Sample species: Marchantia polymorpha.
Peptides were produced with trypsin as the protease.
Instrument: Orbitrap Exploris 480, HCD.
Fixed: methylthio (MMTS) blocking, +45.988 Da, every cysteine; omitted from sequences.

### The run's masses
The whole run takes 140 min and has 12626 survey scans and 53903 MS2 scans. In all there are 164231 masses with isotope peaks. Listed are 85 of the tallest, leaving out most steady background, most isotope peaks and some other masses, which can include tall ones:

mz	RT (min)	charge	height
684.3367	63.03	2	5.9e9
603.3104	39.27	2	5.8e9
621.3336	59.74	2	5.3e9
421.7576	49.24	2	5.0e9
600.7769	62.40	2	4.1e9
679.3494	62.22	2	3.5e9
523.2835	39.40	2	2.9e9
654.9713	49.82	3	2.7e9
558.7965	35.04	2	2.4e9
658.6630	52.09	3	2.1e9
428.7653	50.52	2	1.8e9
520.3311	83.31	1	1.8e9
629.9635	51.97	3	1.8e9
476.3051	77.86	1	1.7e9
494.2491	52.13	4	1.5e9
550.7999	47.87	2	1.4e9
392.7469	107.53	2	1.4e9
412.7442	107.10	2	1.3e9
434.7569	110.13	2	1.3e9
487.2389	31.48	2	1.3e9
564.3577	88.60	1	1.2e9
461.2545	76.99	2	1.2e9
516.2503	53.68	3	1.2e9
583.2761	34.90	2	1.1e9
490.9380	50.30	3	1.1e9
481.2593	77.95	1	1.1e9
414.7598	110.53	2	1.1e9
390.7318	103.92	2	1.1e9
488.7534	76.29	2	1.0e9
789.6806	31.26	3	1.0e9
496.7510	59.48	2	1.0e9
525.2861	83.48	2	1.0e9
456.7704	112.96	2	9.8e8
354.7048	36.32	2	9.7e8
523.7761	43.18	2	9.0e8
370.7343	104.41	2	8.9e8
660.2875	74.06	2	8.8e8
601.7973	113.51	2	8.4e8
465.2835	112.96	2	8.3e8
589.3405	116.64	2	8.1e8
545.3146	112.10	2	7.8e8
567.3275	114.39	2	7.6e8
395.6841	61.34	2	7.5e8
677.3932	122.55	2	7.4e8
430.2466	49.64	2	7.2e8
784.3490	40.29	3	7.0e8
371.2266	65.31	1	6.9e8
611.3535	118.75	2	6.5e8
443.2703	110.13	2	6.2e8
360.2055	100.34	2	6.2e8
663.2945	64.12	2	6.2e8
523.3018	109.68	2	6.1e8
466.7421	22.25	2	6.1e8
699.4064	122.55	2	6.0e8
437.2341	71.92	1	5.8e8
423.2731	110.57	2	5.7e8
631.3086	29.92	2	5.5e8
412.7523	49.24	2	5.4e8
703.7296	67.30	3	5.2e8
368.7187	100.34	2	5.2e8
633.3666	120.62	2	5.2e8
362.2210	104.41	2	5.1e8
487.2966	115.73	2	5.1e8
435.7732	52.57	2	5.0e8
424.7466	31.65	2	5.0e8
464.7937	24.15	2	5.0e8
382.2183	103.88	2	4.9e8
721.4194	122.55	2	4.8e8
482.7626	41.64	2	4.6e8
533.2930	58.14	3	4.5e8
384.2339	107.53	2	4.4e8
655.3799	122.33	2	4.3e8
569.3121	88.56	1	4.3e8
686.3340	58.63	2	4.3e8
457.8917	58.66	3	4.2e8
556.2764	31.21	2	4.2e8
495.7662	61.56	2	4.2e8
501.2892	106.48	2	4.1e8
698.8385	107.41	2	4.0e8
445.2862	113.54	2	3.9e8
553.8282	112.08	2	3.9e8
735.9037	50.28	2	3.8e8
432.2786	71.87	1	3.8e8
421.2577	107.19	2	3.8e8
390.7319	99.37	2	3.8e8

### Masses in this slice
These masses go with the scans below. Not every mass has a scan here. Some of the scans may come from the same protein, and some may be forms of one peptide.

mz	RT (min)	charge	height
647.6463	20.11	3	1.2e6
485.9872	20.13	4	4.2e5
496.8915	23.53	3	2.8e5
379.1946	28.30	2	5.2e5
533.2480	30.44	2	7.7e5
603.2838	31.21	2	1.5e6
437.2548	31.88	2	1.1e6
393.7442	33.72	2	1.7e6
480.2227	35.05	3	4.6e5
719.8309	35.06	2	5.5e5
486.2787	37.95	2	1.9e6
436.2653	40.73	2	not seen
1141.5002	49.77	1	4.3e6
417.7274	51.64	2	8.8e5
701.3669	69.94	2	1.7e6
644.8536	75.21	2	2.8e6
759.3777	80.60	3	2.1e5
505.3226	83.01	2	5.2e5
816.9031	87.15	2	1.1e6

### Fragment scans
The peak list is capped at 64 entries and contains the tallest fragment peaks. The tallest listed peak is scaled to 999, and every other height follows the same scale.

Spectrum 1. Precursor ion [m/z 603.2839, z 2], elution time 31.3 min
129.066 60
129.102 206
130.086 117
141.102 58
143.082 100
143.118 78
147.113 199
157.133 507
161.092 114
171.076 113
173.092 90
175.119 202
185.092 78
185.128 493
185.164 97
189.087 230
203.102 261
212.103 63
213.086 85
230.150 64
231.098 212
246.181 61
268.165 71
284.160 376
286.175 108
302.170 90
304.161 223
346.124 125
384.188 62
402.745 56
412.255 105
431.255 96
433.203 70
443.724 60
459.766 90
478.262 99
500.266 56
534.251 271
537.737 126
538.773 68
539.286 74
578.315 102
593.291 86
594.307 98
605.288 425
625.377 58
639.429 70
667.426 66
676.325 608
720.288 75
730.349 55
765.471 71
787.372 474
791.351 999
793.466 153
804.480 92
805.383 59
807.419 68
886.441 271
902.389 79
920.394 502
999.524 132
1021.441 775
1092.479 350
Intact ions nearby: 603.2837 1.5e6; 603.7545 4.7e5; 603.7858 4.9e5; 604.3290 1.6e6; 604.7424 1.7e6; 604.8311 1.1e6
Sequence: LATEDAATEER [confident, 99%]
Ion assignments:
| m/z | ion |
|---|---|
| 791.351 | y7 |
| 1021.441 | y9 |
| 676.325 | y6 |
| 157.133 | a2 |
| 920.394 | y8 |
| 185.128 | b2 |
| 605.288 | y5 |
| 1092.479 | y10 |
| 534.251 | y4 |
| 203.102 | int. TE-28 |
| 304.161 | y2 |
| 231.098 | int. TE |
| 175.119 | y1 |
| 537.737 | y10-18^2+ |
| 346.124 | int. TED |
| 286.175 | b3 |
| 143.082 | int. AA |
| 173.092 | int. AT |
| 213.086 | int. TE-18 |
| 902.389 | y8-18 |
| 268.165 | b3-18 |
| 433.203 | y3 |

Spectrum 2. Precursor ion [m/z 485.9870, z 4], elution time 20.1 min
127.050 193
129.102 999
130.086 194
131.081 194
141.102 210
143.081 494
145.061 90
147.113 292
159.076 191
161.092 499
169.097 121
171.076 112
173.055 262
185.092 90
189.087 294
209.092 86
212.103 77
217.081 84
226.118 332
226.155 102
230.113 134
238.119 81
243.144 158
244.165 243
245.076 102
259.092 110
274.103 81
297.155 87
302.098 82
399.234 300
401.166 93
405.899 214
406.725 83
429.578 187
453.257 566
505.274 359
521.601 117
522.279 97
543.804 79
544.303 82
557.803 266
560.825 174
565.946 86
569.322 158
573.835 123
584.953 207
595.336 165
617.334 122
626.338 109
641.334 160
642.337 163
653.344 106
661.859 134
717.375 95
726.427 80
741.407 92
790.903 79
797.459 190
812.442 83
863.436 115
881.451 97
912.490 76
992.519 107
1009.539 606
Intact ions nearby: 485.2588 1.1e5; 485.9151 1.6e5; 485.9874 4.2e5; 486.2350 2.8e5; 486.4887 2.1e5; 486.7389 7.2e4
Sequence: STGDEEANKPDAPRPTQK [confident, 99%]
Ion assignments:
| m/z | ion |
|---|---|
| 129.102 | y1-18 |
| 1009.539 | y9 |
| 161.092 | a2 |
| 505.274 | y9^2+ |
| 399.234 | y7^2+ |
| 189.087 | b2 |
| 147.113 | y1 |
| 584.953 | y16^3+ |
| 130.086 | y1-17 |
| 797.459 | y7 |
| 569.322 | y10^2+ |
| 661.859 | y12^2+ |
| 617.334 | y11-18^2+ |
| 171.076 | b2-18 |
| 626.338 | y11^2+ |
| 992.519 | y9-17 |
| 653.344 | y12-17^2+ |
| 717.375 | y13-18^2+ |
| 565.946 | y15^3+ |
| 302.098 | int. GDE |
| 274.103 | int. TGD |
| 726.427 | y6 |
| 790.903 | y14^2+ |
| 912.490 | y8 |

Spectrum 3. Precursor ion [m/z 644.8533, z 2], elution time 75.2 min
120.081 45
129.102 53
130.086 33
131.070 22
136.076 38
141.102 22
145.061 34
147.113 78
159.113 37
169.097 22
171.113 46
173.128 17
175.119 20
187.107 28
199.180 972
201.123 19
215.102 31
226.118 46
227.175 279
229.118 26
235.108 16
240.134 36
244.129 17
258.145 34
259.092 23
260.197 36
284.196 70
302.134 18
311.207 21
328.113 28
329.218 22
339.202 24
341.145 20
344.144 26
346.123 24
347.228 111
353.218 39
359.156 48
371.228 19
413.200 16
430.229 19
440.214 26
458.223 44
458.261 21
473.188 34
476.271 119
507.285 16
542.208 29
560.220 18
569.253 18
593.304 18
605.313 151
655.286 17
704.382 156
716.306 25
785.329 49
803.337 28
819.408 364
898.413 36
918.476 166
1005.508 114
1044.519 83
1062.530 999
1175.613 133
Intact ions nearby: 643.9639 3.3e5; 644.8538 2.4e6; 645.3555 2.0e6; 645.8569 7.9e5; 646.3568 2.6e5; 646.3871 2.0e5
Sequence: LLGSVDVEESIK [confident, 99%]
Ion assignments:
| m/z | ion |
|---|---|
| 1062.530 | y10 |
| 199.180 | a2 |
| 819.408 | y7 |
| 227.175 | b2 |
| 918.476 | y8 |
| 704.382 | y6 |
| 605.313 | y5 |
| 1175.613 | y11 |
| 476.271 | y4 |
| 1005.508 | y9 |
| 347.228 | y3 |
| 1044.519 | y10-18 |
| 147.113 | y1 |
| 284.196 | b3 |
| 129.102 | y1-18 |
| 359.156 | int. GSVD |
| 171.113 | int. LG |
| 226.118 | int. GSV-18 |
| 353.218 | b4-18 |
| 159.113 | int. SV-28 |
| 260.197 | y2 |
| 240.134 | int. LGS-18 |
| 473.188 | int. DVEE |
| 145.061 | int. GS |
| 258.145 | int. LGS |
| 130.086 | y1-17 |
| 215.102 | int. VD |
| 187.107 | int. SV |
| 328.113 | int. EES-18 |
| 344.144 | int. DVE |
| 229.118 | int. VE |
| 346.123 | int. EES |
| 259.092 | int. EE |
| 169.097 | int. SV-18 |
| 329.218 | y3-18 |
| 458.261 | y4-18 |
| 201.123 | int. SI |
| 371.228 | b4 |
| 302.134 | int. SVD |
| 173.128 | int. SI-28 |
| 244.129 | int. GSV |

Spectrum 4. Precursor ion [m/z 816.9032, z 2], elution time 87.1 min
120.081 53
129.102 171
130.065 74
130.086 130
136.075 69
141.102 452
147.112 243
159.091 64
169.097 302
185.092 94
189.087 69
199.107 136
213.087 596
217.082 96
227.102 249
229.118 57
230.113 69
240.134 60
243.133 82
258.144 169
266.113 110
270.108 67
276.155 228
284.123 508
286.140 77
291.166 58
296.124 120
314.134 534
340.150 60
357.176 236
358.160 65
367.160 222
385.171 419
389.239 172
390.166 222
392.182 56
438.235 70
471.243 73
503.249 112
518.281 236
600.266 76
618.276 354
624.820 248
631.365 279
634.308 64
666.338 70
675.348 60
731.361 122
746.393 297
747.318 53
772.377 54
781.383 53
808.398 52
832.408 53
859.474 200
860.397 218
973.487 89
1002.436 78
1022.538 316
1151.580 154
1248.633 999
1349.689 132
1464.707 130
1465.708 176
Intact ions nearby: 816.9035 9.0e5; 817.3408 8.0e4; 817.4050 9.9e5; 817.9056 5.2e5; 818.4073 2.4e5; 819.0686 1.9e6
Sequence: APDTPEYIDIEIEK [confident, 99%]
Ion assignments:
| m/z | ion |
|---|---|
| 1248.633 | y10 |
| 213.087 | int. PD |
| 314.134 | int. PDT |
| 284.123 | b3 |
| 141.102 | a2 |
| 385.171 | b4 |
| 618.276 | int. PEYID |
| 1022.538 | y8 |
| 169.097 | b2 |
| 746.393 | y6 |
| 631.365 | y5 |
| 227.102 | int. PE |
| 624.820 | y10^2+ |
| 147.112 | y1 |
| 357.176 | a4 |
| 518.281 | y4 |
| 276.155 | y2 |
| 390.166 | int. PEY |
| 367.160 | b4-18 |
| 859.474 | y7 |
| 1465.708 | y12 isotope |
| 389.239 | y3 |
| 129.102 | y1-18 |
| 258.144 | y2-18 |
| 1151.580 | y9 |
| 199.107 | int. TP |
| 1349.689 | y11 |
| 1464.707 | y12 |
| 130.086 | y1-17 |
| 731.361 | int. PEYIDI |
| 296.124 | int. PDT-18 |
| 503.249 | int. PEYI |
| 266.113 | b3-18 |
| 217.082 | int. DT |
| 185.092 | int. PD-28 |
| 243.133 | int. IE |
| 1002.436 | b9 |
| 471.243 | int. IDIE |
| 666.338 | y11-18^2+ |
| 189.087 | int. DT-28 |
| 136.075 | imm Y |
| 358.160 | int. DIE |
| 675.348 | y11^2+ |
| 340.150 | int. DIE-18 |
| 229.118 | int. ID |
| 392.182 | int. YID |
| 772.377 | y13-18^2+ |
| 781.383 | y13^2+ |

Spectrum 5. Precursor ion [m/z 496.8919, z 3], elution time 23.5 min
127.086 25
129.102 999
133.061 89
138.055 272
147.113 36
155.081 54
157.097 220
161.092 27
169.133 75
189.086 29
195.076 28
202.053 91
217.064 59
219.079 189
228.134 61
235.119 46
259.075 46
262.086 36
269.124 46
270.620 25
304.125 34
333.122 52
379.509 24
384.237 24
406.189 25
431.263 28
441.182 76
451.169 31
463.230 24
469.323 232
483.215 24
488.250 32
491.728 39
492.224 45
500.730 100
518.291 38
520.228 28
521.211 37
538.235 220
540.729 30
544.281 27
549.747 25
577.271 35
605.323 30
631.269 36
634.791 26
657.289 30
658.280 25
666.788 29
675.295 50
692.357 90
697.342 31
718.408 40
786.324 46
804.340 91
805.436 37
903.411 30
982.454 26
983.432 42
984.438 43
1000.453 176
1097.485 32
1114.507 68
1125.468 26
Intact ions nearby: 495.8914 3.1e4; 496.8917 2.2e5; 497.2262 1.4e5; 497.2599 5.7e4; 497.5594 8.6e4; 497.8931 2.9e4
Sequence: GVAM[Oxidation]NPVEHPHGGGN [confident, 99%]
Ion assignments:
| m/z | ion |
|---|---|
| 129.102 | a2 |
| 538.235 | y6 |
| 157.097 | b2 |
| 219.079 | int. AM[Oxidation] |
| 1000.453 | y10 |
| 500.730 | y10^2+ |
| 804.340 | y8 |
| 133.061 | y1 |
| 441.182 | y5 |
| 1114.507 | y11 |
| 228.134 | b3 |
| 333.122 | int. AM[Oxidation]N |
| 675.295 | y7 |
| 235.119 | int. HP |
| 786.324 | y8-18 |
| 492.224 | y10-17^2+ |
| 984.438 | y10-17 isotope |
| 983.432 | y10-17 |
| 491.728 | y10-18^2+ |
| 521.211 | y6-17 |
| 262.086 | int. M[Oxidation]N |
| 631.269 | y12^2+ |
| 304.125 | y4 |
| 1097.485 | y11-17 |
| 697.342 | int. PVEHPH |
| 903.411 | y9 |
| 666.788 | y13^2+ |
| 634.791 | y13-64^2+ |
| 982.454 | y10-18 |
| 658.280 | y7-17 |
| 463.230 | int. PVEH |

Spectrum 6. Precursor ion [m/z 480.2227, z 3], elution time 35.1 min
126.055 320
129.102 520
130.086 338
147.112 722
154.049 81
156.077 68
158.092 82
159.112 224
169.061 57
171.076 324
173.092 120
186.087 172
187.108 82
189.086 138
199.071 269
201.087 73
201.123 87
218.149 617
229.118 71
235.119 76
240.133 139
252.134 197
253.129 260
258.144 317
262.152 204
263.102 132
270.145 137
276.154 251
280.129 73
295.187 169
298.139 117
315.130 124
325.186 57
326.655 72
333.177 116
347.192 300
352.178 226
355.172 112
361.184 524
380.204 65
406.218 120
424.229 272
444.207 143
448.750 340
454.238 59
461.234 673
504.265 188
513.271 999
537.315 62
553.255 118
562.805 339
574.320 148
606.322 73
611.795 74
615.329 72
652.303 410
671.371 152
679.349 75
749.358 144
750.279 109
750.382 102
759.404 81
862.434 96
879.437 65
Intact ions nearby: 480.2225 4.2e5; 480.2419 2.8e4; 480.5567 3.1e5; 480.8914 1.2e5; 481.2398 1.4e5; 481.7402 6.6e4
Sequence: ESVERS[Phospho]PLNAEK [confident, 98%]
Ion assignments:
| m/z | ion |
|---|---|
| 513.271 | y9-98^2+ |
| 147.112 | y1 |
| 461.234 | y4 |
| 129.102 | y1-18 |
| 448.750 | y8-98^2+ |
| 562.805 | y10-98^2+ |
| 130.086 | y1-17 |
| 258.144 | y2-18 |
| 347.192 | y3 |
| 199.071 | b2-18 |
| 276.154 | y2 |
| 159.112 | int. SV-28 |
| 186.087 | int. NA |
| 671.371 | y6 |
| 574.320 | y5 |
| 444.207 | y4-17 |
| 189.086 | a2 |
| 315.130 | int. NAE |
| 173.092 | int. AE-28 |
| 553.255 | y9-18^2+ |
| 298.139 | b3-18 |
| 750.279 | b6-18 |
| 201.123 | int. VE-28 |
| 187.108 | int. SV |
| 158.092 | int. NA-28 |
| 611.795 | y10^2+ |
| 201.087 | int. AE |
| 606.322 | y11-98^2+ |
| 229.118 | int. VE |
| 325.186 | int. PLN |

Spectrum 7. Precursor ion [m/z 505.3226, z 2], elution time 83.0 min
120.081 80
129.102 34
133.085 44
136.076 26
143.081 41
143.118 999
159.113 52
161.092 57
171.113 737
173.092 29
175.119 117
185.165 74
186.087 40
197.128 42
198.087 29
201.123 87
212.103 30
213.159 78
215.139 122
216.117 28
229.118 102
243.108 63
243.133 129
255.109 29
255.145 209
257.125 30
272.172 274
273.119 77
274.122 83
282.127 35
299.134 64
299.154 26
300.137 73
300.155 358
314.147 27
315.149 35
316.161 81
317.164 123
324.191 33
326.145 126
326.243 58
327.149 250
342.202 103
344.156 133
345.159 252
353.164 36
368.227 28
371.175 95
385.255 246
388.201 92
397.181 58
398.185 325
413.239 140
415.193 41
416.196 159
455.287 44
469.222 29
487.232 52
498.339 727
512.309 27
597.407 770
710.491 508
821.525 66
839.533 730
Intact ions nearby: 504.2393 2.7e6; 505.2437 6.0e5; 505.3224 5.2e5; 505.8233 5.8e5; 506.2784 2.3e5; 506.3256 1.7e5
Sequence: AVELVIIPR [confident, 99%]
Ion assignments:
| m/z | ion |
|---|---|
| 143.118 | a2 |
| 597.407 | y5 |
| 171.113 | b2 |
| 839.533 | y7 |
| 498.339 | y4 |
| 710.491 | y6 |
| 300.155 | b3 |
| 272.172 | y2 |
| 385.255 | y3 |
| 255.145 | y2-17 |
| 413.239 | b4 |
| 243.133 | int. EL |
| 215.139 | int. EL-28 |
| 175.119 | y1 |
| 342.202 | int. VEL |
| 229.118 | int. VE |
| 201.123 | int. VE-28 |
| 213.159 | int. LV |
| 185.165 | int. LV-28 |
| 821.525 | y7-18 |
| 326.243 | int. LVI |
| 455.287 | int. ELVI |
| 324.191 | int. VEL-18 |
| 368.227 | y3-17 |
| 512.309 | b5 |

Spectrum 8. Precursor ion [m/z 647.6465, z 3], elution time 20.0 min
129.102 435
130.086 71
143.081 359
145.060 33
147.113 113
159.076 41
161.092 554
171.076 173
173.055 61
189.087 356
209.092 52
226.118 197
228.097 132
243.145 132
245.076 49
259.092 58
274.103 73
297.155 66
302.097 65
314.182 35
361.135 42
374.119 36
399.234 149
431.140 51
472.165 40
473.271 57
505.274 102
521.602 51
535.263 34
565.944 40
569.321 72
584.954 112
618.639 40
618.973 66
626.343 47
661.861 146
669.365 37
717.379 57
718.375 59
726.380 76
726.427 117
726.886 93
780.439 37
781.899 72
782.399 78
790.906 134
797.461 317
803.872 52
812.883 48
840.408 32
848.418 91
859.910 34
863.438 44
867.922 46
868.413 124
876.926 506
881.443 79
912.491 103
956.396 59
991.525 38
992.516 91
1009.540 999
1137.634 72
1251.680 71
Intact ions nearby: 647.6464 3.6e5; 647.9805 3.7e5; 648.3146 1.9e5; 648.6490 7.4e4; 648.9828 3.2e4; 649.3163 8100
Same neutral mass as scan 2, at another charge and at about the same time. The peaks in common include scan 2's y9, y9^2+, y10^2+, y11^2+, y12^2+, y14^2+, y15^3+ and y16^3+.
Sequence: STGDEEANKPDAPRPTQK [confident, 99%]
Ion assignments:
| m/z | ion |
|---|---|
| 1009.540 | y9 |
| 161.092 | a2 |
| 876.926 | y16^2+ |
| 129.102 | y1-18 |
| 189.087 | b2 |
| 797.461 | y7 |
| 171.076 | b2-18 |
| 399.234 | y7^2+ |
| 661.861 | y12^2+ |
| 790.906 | y14^2+ |
| 243.145 | int. NK |
| 228.097 | b3-18 |
| 868.413 | y16-17^2+ |
| 726.427 | y6 |
| 147.113 | y1 |
| 584.954 | y16^3+ |
| 912.491 | y8 |
| 505.274 | y9^2+ |
| 726.886 | y13^2+ isotope |
| 992.516 | y9-17 |
| 848.418 | y15^2+ |
| 782.399 | y14-18^2+ isotope |
| 726.380 | y13^2+ |
| 274.103 | int. TGD |
| 1137.634 | y10 |
| 569.321 | y10^2+ |
| 781.899 | y14-18^2+ |
| 1251.680 | y11 |
| 130.086 | y1-17 |
| 618.973 | y17^3+ isotope |
| 302.097 | int. GDE |
| 173.055 | int. GD |
| 259.092 | int. EE |
| 717.379 | y13-18^2+ |
| 473.271 | y4 |
| 431.140 | int. GDEE |
| 245.076 | int. DE |
| 626.343 | y11^2+ |
| 867.922 | y16-18^2+ |
| 361.135 | b4 |
| 159.076 | int. TG |
| 472.165 | b5-18 |
| 618.639 | y17^3+ |
| 565.944 | y15^3+ |
| 991.525 | y9-18 |
| 780.439 | y7-17 |
| 374.119 | int. DEE |
| 314.182 | int. ANK |
| 145.060 | int. GD-28 |

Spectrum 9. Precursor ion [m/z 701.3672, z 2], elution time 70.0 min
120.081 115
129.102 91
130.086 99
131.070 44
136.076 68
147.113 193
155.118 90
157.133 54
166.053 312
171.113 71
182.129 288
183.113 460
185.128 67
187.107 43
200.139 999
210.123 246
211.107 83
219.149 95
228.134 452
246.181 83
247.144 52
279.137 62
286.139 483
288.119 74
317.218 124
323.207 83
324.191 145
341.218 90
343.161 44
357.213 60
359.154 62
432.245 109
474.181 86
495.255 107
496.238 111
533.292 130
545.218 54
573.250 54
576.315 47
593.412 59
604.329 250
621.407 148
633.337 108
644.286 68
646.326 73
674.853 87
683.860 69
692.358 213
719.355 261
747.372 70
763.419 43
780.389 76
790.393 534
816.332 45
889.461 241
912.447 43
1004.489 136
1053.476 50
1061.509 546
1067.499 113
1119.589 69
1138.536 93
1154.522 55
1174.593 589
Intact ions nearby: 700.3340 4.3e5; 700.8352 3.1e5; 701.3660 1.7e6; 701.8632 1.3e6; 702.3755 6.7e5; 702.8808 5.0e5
Sequence: QVLGDVADATDAVK [probable, 90%]
Ion assignments:
| m/z | ion |
|---|---|
| 200.139 | a2 |
| 1174.593 | y12 |
| 1061.509 | y11 |
| 790.393 | y8 |
| 286.139 | int. LGD |
| 228.134 | b2 |
| 719.355 | y7 |
| 604.329 | y6 |
| 210.123 | b2-18 |
| 889.461 | y9 |
| 692.358 | precursor-18^2+ |
| 147.113 | y1 |
| 324.191 | b3-17 |
| 1004.489 | y10 |
| 533.292 | y5 |
| 317.218 | y3 |
| 1067.499 | b11-18 |
| 496.238 | b5-17 |
| 432.245 | y4 |
| 495.255 | b5-18 |
| 130.086 | y1-17 |
| 1138.536 | b12-18 |
| 129.102 | y1-18 |
| 341.218 | b3 |
| 246.181 | y2 |
| 323.207 | b3-18 |
| 211.107 | b2-17 |
| 780.389 | b8-18 |
| 288.119 | int. DAT |
| 171.113 | int. LG |
| 359.154 | int. ADAT |
| 343.161 | int. GDVA |

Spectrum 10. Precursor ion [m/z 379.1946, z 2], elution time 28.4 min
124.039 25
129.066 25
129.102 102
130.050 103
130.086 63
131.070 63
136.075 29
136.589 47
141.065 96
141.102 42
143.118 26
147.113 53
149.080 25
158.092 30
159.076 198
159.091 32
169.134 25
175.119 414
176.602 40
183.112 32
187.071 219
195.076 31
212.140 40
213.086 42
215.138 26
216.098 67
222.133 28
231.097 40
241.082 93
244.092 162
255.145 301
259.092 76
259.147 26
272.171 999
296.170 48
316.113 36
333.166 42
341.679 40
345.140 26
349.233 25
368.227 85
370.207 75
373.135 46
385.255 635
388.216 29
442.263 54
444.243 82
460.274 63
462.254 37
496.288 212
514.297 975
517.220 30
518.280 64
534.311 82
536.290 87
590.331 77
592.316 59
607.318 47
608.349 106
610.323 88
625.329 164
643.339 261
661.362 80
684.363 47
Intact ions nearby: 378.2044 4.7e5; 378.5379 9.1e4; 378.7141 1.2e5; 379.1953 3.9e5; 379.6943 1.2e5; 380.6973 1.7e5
Sequence: GGEELPR [confident, 99%]
Ion assignments:
| m/z | ion |
|---|---|
| 272.171 | y2 |
| 514.297 | y4 |
| 385.255 | y3 |
| 175.119 | y1 |
| 255.145 | y2-17 |
| 643.339 | y5 |
| 187.071 | int. GE |
| 496.288 | y4-18 |
| 159.076 | int. GE-28 |
| 625.329 | y5-18 |
| 244.092 | b3 |
| 241.082 | int. EE-18 |
| 368.227 | y3-17 |
| 259.092 | int. EE |
| 216.098 | a3 |
| 373.135 | b4 |
| 231.097 | int. EE-28 |
| 341.679 | y6-18^2+ |
| 316.113 | int. GEE |
| 158.092 | y1-17 |
| 345.140 | a4 |

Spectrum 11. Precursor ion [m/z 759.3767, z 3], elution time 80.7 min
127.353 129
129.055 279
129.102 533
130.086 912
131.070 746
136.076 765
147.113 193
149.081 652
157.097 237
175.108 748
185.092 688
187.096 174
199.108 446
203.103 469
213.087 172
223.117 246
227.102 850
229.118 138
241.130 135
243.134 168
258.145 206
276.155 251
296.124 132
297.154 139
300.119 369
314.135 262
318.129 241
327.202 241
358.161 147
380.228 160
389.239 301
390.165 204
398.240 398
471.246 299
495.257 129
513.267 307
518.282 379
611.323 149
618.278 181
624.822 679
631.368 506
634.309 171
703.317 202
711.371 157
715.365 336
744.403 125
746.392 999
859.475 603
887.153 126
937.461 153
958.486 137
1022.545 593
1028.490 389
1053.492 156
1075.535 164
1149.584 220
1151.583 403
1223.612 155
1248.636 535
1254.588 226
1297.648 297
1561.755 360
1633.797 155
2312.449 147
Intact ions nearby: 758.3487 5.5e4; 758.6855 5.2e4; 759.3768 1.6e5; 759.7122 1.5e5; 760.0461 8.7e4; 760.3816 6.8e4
Against scan 4, this peptide measures about 643.32 Da heavier. The peaks in common include scan 4's y4, y5, y6, y7, y8, y9, y10 and y10^2+. Shifted by that mass: scan 4's b4 to 1028.490 (b10 here).
Sequence: TTDPTKAPDTPEYIDIEIEK [confident, 99%]
Ion assignments:
| m/z | ion |
|---|---|
| 746.392 | y6 |
| 130.086 | y1-17 |
| 227.102 | int. PE |
| 136.076 | imm Y |
| 175.108 | a2 |
| 185.092 | b2-18 |
| 624.822 | y10^2+ |
| 859.475 | y7 |
| 1022.545 | y8 |
| 1248.636 | y10 |
| 129.102 | y1-18 |
| 631.368 | y5 |
| 203.103 | b2 |
| 199.108 | int. PT |
| 1151.583 | y9 |
| 398.240 | int. PTKA |
| 1028.490 | b10 |
| 518.282 | y4 |
| 300.119 | b3-18 |
| 1561.755 | y13 |
| 715.365 | b7 |
| 389.239 | y3 |
| 471.246 | int. IDIE |
| 314.135 | int. TDP |
| 276.155 | y2 |
| 318.129 | b3 |
| 327.202 | int. PTK |
| 1254.588 | b12 |
| 258.145 | y2-18 |
| 390.165 | int. PEY |
| 147.113 | y1 |
| 618.278 | int. PEYID |
| 213.087 | int. DP |
| 243.134 | int. IE |
| 358.161 | int. DIE |
| 229.118 | int. ID |
| 296.124 | int. TDP-18 |

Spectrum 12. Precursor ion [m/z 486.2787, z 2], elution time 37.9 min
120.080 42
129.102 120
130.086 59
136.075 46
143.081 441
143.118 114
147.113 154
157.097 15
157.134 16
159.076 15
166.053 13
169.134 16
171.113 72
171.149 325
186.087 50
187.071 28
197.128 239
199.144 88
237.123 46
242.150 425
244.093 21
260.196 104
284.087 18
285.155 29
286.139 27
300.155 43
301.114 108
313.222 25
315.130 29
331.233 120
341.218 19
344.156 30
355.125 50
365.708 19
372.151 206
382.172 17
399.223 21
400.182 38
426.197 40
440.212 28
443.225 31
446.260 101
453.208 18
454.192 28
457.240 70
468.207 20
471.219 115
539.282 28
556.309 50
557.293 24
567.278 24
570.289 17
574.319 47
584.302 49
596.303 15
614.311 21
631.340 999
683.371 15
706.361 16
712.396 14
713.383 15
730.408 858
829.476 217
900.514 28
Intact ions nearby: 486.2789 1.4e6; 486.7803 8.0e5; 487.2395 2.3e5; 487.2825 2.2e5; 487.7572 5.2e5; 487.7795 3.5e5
Sequence: AAVVGQDAIK [confident, 99%]
Ion assignments:
| m/z | ion |
|---|---|
| 631.340 | y6 |
| 730.408 | y7 |
| 143.081 | b2 |
| 242.150 | b3 |
| 171.149 | int. VV-28 |
| 829.476 | y8 |
| 372.151 | int. GQDA |
| 147.113 | y1 |
| 331.233 | y3 |
| 129.102 | y1-18 |
| 143.118 | int. AV-28 |
| 301.114 | int. GQD |
| 260.196 | y2 |
| 446.260 | y4 |
| 199.144 | int. VV |
| 171.113 | int. AV |
| 130.086 | y1-17 |
| 186.087 | int. GQ |
| 556.309 | y5-18 |
| 574.319 | y5 |
| 300.155 | int. DAI |
| 400.182 | int. VGQD |
| 285.155 | int. VGQ |
| 315.130 | int. QDA |
| 900.514 | y9 |
| 187.071 | int. DA |
| 313.222 | y3-18 |
| 557.293 | y5-17 |
| 614.311 | y6-17 |
| 244.093 | int. QD |
| 341.218 | b4 |
| 365.708 | y7^2+ |
| 159.076 | int. DA-28 |
| 713.383 | y7-17 |
| 157.097 | int. VG |
| 712.396 | y7-18 |

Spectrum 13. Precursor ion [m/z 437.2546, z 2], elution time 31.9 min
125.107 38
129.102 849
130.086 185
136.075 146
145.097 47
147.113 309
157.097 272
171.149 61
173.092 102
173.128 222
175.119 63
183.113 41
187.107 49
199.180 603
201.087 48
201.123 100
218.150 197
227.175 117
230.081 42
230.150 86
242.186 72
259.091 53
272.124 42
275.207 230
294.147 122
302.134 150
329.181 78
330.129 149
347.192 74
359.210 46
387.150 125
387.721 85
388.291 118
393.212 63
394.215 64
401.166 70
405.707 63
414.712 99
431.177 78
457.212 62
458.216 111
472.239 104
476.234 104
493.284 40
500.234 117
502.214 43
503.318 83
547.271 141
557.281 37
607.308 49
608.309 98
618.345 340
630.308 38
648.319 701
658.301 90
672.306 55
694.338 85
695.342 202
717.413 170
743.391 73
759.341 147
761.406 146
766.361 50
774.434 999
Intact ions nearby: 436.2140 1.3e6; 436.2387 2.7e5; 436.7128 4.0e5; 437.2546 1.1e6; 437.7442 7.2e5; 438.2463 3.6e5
Sequence: VGVDDLKK [confident, 99%]
Ion assignments:
| m/z | ion |
|---|---|
| 774.434 | y7 |
| 129.102 | a2 |
| 618.345 | y5 |
| 147.113 | y1 |
| 157.097 | b2 |
| 275.207 | y2 |
| 130.086 | y1-17 |
| 717.413 | y6 |
| 330.129 | int. VDD |
| 387.150 | int. GVDD |
| 388.291 | y3 |
| 472.239 | int. DDLK |
| 387.721 | y7^2+ |
| 503.318 | y4 |
| 359.210 | y6^2+ |
| 272.124 | int. GVD |

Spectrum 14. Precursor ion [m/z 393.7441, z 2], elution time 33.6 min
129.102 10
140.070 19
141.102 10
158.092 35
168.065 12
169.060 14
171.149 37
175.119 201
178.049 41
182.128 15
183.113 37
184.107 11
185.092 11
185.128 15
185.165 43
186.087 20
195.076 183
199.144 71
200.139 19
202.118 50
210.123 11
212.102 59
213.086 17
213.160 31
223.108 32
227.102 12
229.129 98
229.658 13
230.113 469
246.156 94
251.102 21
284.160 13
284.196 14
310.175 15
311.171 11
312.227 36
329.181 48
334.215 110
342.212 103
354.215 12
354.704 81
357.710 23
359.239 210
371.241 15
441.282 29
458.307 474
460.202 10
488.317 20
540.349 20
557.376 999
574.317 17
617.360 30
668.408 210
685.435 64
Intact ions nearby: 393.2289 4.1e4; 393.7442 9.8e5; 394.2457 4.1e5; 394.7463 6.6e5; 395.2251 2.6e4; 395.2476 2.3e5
Sequence: TQVVLAR [confident, 99%]
Ion assignments:
| m/z | ion |
|---|---|
| 557.376 | y5 |
| 458.307 | y4 |
| 230.113 | b2 |
| 668.408 | y6-17 |
| 359.239 | y3 |
| 175.119 | y1 |
| 342.212 | y3-17 |
| 229.129 | y2-17 |
| 246.156 | y2 |
| 199.144 | int. VV |
| 685.435 | y6 |
| 212.102 | b2-18 |
| 202.118 | a2 |
| 329.181 | b3 |
| 185.165 | int. VL-28 |
| 171.149 | int. VV-28 |
| 312.227 | int. VVL |
| 158.092 | y1-17 |
| 213.160 | int. VL |
| 441.282 | y4-17 |
| 540.349 | y5-17 |
| 213.086 | b2-17 |
| 185.128 | int. LA |
| 284.196 | int. VLA |
| 229.658 | y4^2+ |
| 311.171 | b3-18 |

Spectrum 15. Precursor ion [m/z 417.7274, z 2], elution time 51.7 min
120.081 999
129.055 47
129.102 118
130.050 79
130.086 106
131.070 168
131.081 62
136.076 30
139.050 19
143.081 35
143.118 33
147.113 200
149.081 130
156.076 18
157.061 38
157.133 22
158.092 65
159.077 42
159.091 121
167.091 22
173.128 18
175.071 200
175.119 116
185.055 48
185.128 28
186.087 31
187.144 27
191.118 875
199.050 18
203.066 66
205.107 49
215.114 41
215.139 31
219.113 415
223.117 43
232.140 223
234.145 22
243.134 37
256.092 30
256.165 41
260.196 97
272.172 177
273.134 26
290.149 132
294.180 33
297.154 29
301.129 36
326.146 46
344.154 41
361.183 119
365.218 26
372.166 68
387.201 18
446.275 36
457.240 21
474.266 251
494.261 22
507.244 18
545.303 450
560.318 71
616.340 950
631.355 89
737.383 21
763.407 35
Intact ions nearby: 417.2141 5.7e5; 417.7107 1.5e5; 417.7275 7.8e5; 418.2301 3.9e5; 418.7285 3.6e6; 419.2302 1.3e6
Sequence: AFAALEGR [confident, 99%]
Ion assignments:
| m/z | ion |
|---|---|
| 120.081 | imm F |
| 616.340 | y6 |
| 191.118 | a2 |
| 545.303 | y5 |
| 219.113 | b2 |
| 474.266 | b5 |
| 232.140 | y2 |
| 290.149 | b3 |
| 361.183 | b4 |
| 175.119 | y1 |
| 158.092 | y1-17 |
| 215.114 | y2-17 |
| 344.154 | y3-17 |
| 256.165 | int. AAL |
| 243.134 | int. LE |
| 446.275 | a5 |
| 763.407 | y7 |
| 143.081 | int. AA |
| 215.139 | int. LE-28 |
| 185.128 | int. AL |
| 157.133 | int. AL-28 |
| 457.240 | y4-17 |

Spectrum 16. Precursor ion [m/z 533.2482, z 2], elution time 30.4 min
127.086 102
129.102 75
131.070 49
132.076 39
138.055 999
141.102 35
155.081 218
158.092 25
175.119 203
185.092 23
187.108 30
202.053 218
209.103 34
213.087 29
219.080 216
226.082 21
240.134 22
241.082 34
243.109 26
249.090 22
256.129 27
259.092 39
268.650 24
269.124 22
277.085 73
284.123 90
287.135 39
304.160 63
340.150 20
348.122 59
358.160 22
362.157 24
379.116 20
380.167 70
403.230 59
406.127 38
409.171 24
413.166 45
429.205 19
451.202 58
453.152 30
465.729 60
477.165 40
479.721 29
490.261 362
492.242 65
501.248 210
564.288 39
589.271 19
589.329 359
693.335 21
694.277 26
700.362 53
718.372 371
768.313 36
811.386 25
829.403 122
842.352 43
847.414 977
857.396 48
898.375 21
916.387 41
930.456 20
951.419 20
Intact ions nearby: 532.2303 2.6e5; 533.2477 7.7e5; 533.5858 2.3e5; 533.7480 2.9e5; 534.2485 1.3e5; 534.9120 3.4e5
Sequence: AM[Oxidation]EEVSVER [confident, 99%]
Ion assignments:
| m/z | ion |
|---|---|
| 847.414 | y7 |
| 718.372 | y6 |
| 490.261 | y4 |
| 589.329 | y5 |
| 155.081 | b2-64 |
| 219.080 | b2 |
| 501.248 | precursor-64^2+ |
| 175.119 | y1 |
| 829.403 | y7-18 |
| 284.123 | b3-64 |
| 277.085 | int. M[Oxidation]E |
| 304.160 | y2 |
| 348.122 | b3 |
| 403.230 | y3 |
| 700.362 | y6-18 |
| 413.166 | b4-64 |
| 477.165 | b4 |
| 287.135 | y2-17 |
| 259.092 | int. EE |
| 406.127 | int. M[Oxidation]EE |
| 241.082 | int. EE-18 |
| 187.108 | int. VS |
| 158.092 | y1-17 |
| 249.090 | int. M[Oxidation]E-28 |
| 358.160 | int. EEV |
| 340.150 | int. EEV-18 |
| 930.456 | y8-64 |

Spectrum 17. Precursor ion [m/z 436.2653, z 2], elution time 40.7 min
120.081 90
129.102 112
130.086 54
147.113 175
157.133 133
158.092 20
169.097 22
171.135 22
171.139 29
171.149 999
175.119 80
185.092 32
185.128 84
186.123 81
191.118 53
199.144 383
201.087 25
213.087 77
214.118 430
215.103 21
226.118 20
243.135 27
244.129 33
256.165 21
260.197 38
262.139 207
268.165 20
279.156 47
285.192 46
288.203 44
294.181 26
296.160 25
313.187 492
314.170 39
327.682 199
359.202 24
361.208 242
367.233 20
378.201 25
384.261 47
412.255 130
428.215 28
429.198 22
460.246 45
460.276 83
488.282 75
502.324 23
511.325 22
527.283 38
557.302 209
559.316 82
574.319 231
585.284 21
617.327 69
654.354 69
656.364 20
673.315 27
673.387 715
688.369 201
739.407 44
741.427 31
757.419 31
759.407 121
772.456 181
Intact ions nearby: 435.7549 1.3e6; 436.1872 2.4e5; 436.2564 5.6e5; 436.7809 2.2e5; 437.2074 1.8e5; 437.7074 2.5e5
Sequence: VVVNVVDK [confident, 99%]
Ion assignments:
| m/z | ion |
|---|---|
| 171.149 | a2 |
| 673.387 | y6 |
| 313.187 | int. VVN |
| 214.118 | int. VN |
| 199.144 | b2 |
| 361.208 | y3 |
| 574.319 | y5 |
| 262.139 | y2 |
| 772.456 | y7 |
| 147.113 | y1 |
| 412.255 | b4 |
| 129.102 | y1-18 |
| 460.276 | y4 |
| 186.123 | int. VN-28 |
| 130.086 | y1-17 |
| 384.261 | a4 |
| 314.170 | int. VVD |
| 244.129 | y2-18 |
| 428.215 | int. NVVD |
| 511.325 | b5 |
| 215.103 | int. VD |
| 656.364 | y6-17 |

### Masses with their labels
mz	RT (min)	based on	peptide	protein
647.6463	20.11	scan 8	STGDEEANKPDAPRPTQK	Mg-protoporphyrin IX chelatase (A0A176WSA2)
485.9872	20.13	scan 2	STGDEEANKPDAPRPTQK	Mg-protoporphyrin IX chelatase (A0A176WSA2)
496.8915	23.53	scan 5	GVAM[Oxidation]NPVEHPHGGGN	Ribosomal protein L2 C-terminal domain-containing protein (A0A176WA27)
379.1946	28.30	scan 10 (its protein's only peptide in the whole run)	GGEELPR	Protein kinase domain-containing protein (A0A2R6XMN6) (rests on one peptide)
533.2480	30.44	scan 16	AM[Oxidation]EEVSVER	Uncharacterized protein (A0AAF6ANL3)
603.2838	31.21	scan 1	LATEDAATEER	Uncharacterized protein (A0AAF6ANL3)
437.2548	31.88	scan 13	VGVDDLKK	Mg-protoporphyrin IX chelatase (A0A176WSA2)
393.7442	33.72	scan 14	TQVVLAR	Mg-protoporphyrin IX chelatase (A0A176WSA2)
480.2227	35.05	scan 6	ESVERS[Phospho]PLNAEK	Uncharacterized protein (A0AAF6ANL3)
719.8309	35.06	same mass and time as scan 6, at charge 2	ESVERS[Phospho]PLNAEK	Uncharacterized protein (A0AAF6ANL3)
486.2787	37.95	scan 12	AAVVGQDAIK	Mg-protoporphyrin IX chelatase (A0A176WSA2)
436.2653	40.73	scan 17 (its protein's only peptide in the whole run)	VVVNVVDK	Protein kinase domain-containing protein (A0A176W253) (rests on one peptide)
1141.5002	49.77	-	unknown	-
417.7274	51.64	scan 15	AFAALEGR	Mg-protoporphyrin IX chelatase (A0A176WSA2)
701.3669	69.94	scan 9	QVLGDVADATDAVK	Mg-protoporphyrin IX chelatase (A0A176WSA2)
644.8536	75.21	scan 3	LLGSVDVEESIK	Mg-protoporphyrin IX chelatase (A0A176WSA2)
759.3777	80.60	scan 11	TTDPTKAPDTPEYIDIEIEK	argininosuccinate synthase (A0A176VXQ1)
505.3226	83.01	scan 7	AVELVIIPR	Mg-protoporphyrin IX chelatase (A0A176WSA2)
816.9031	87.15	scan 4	APDTPEYIDIEIEK	argininosuccinate synthase (A0A176VXQ1)

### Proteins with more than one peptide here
- Scans 1, 6 and 16: 3 peptides of Uncharacterized protein (Mp_1g10310, A0AAF6ANL3). These scans cover residues 817-827 and 870-890 of its 954 residues.
- Scans 2, 3, 7, 8, 9, 12, 13, 14 and 15: 8 peptides of Mg-protoporphyrin IX chelatase (AXG93_93s1460, A0A176WSA2). These scans cover residues 97-106, 200-211, 322-342, 382-389, 392-408 and 685-702 of its 773 residues.
- Scans 4 and 11: 2 peptides of argininosuccinate synthase (AXG93_2982s1080, A0A176VXQ1). These scans cover residues 333-352 of its 541 residues.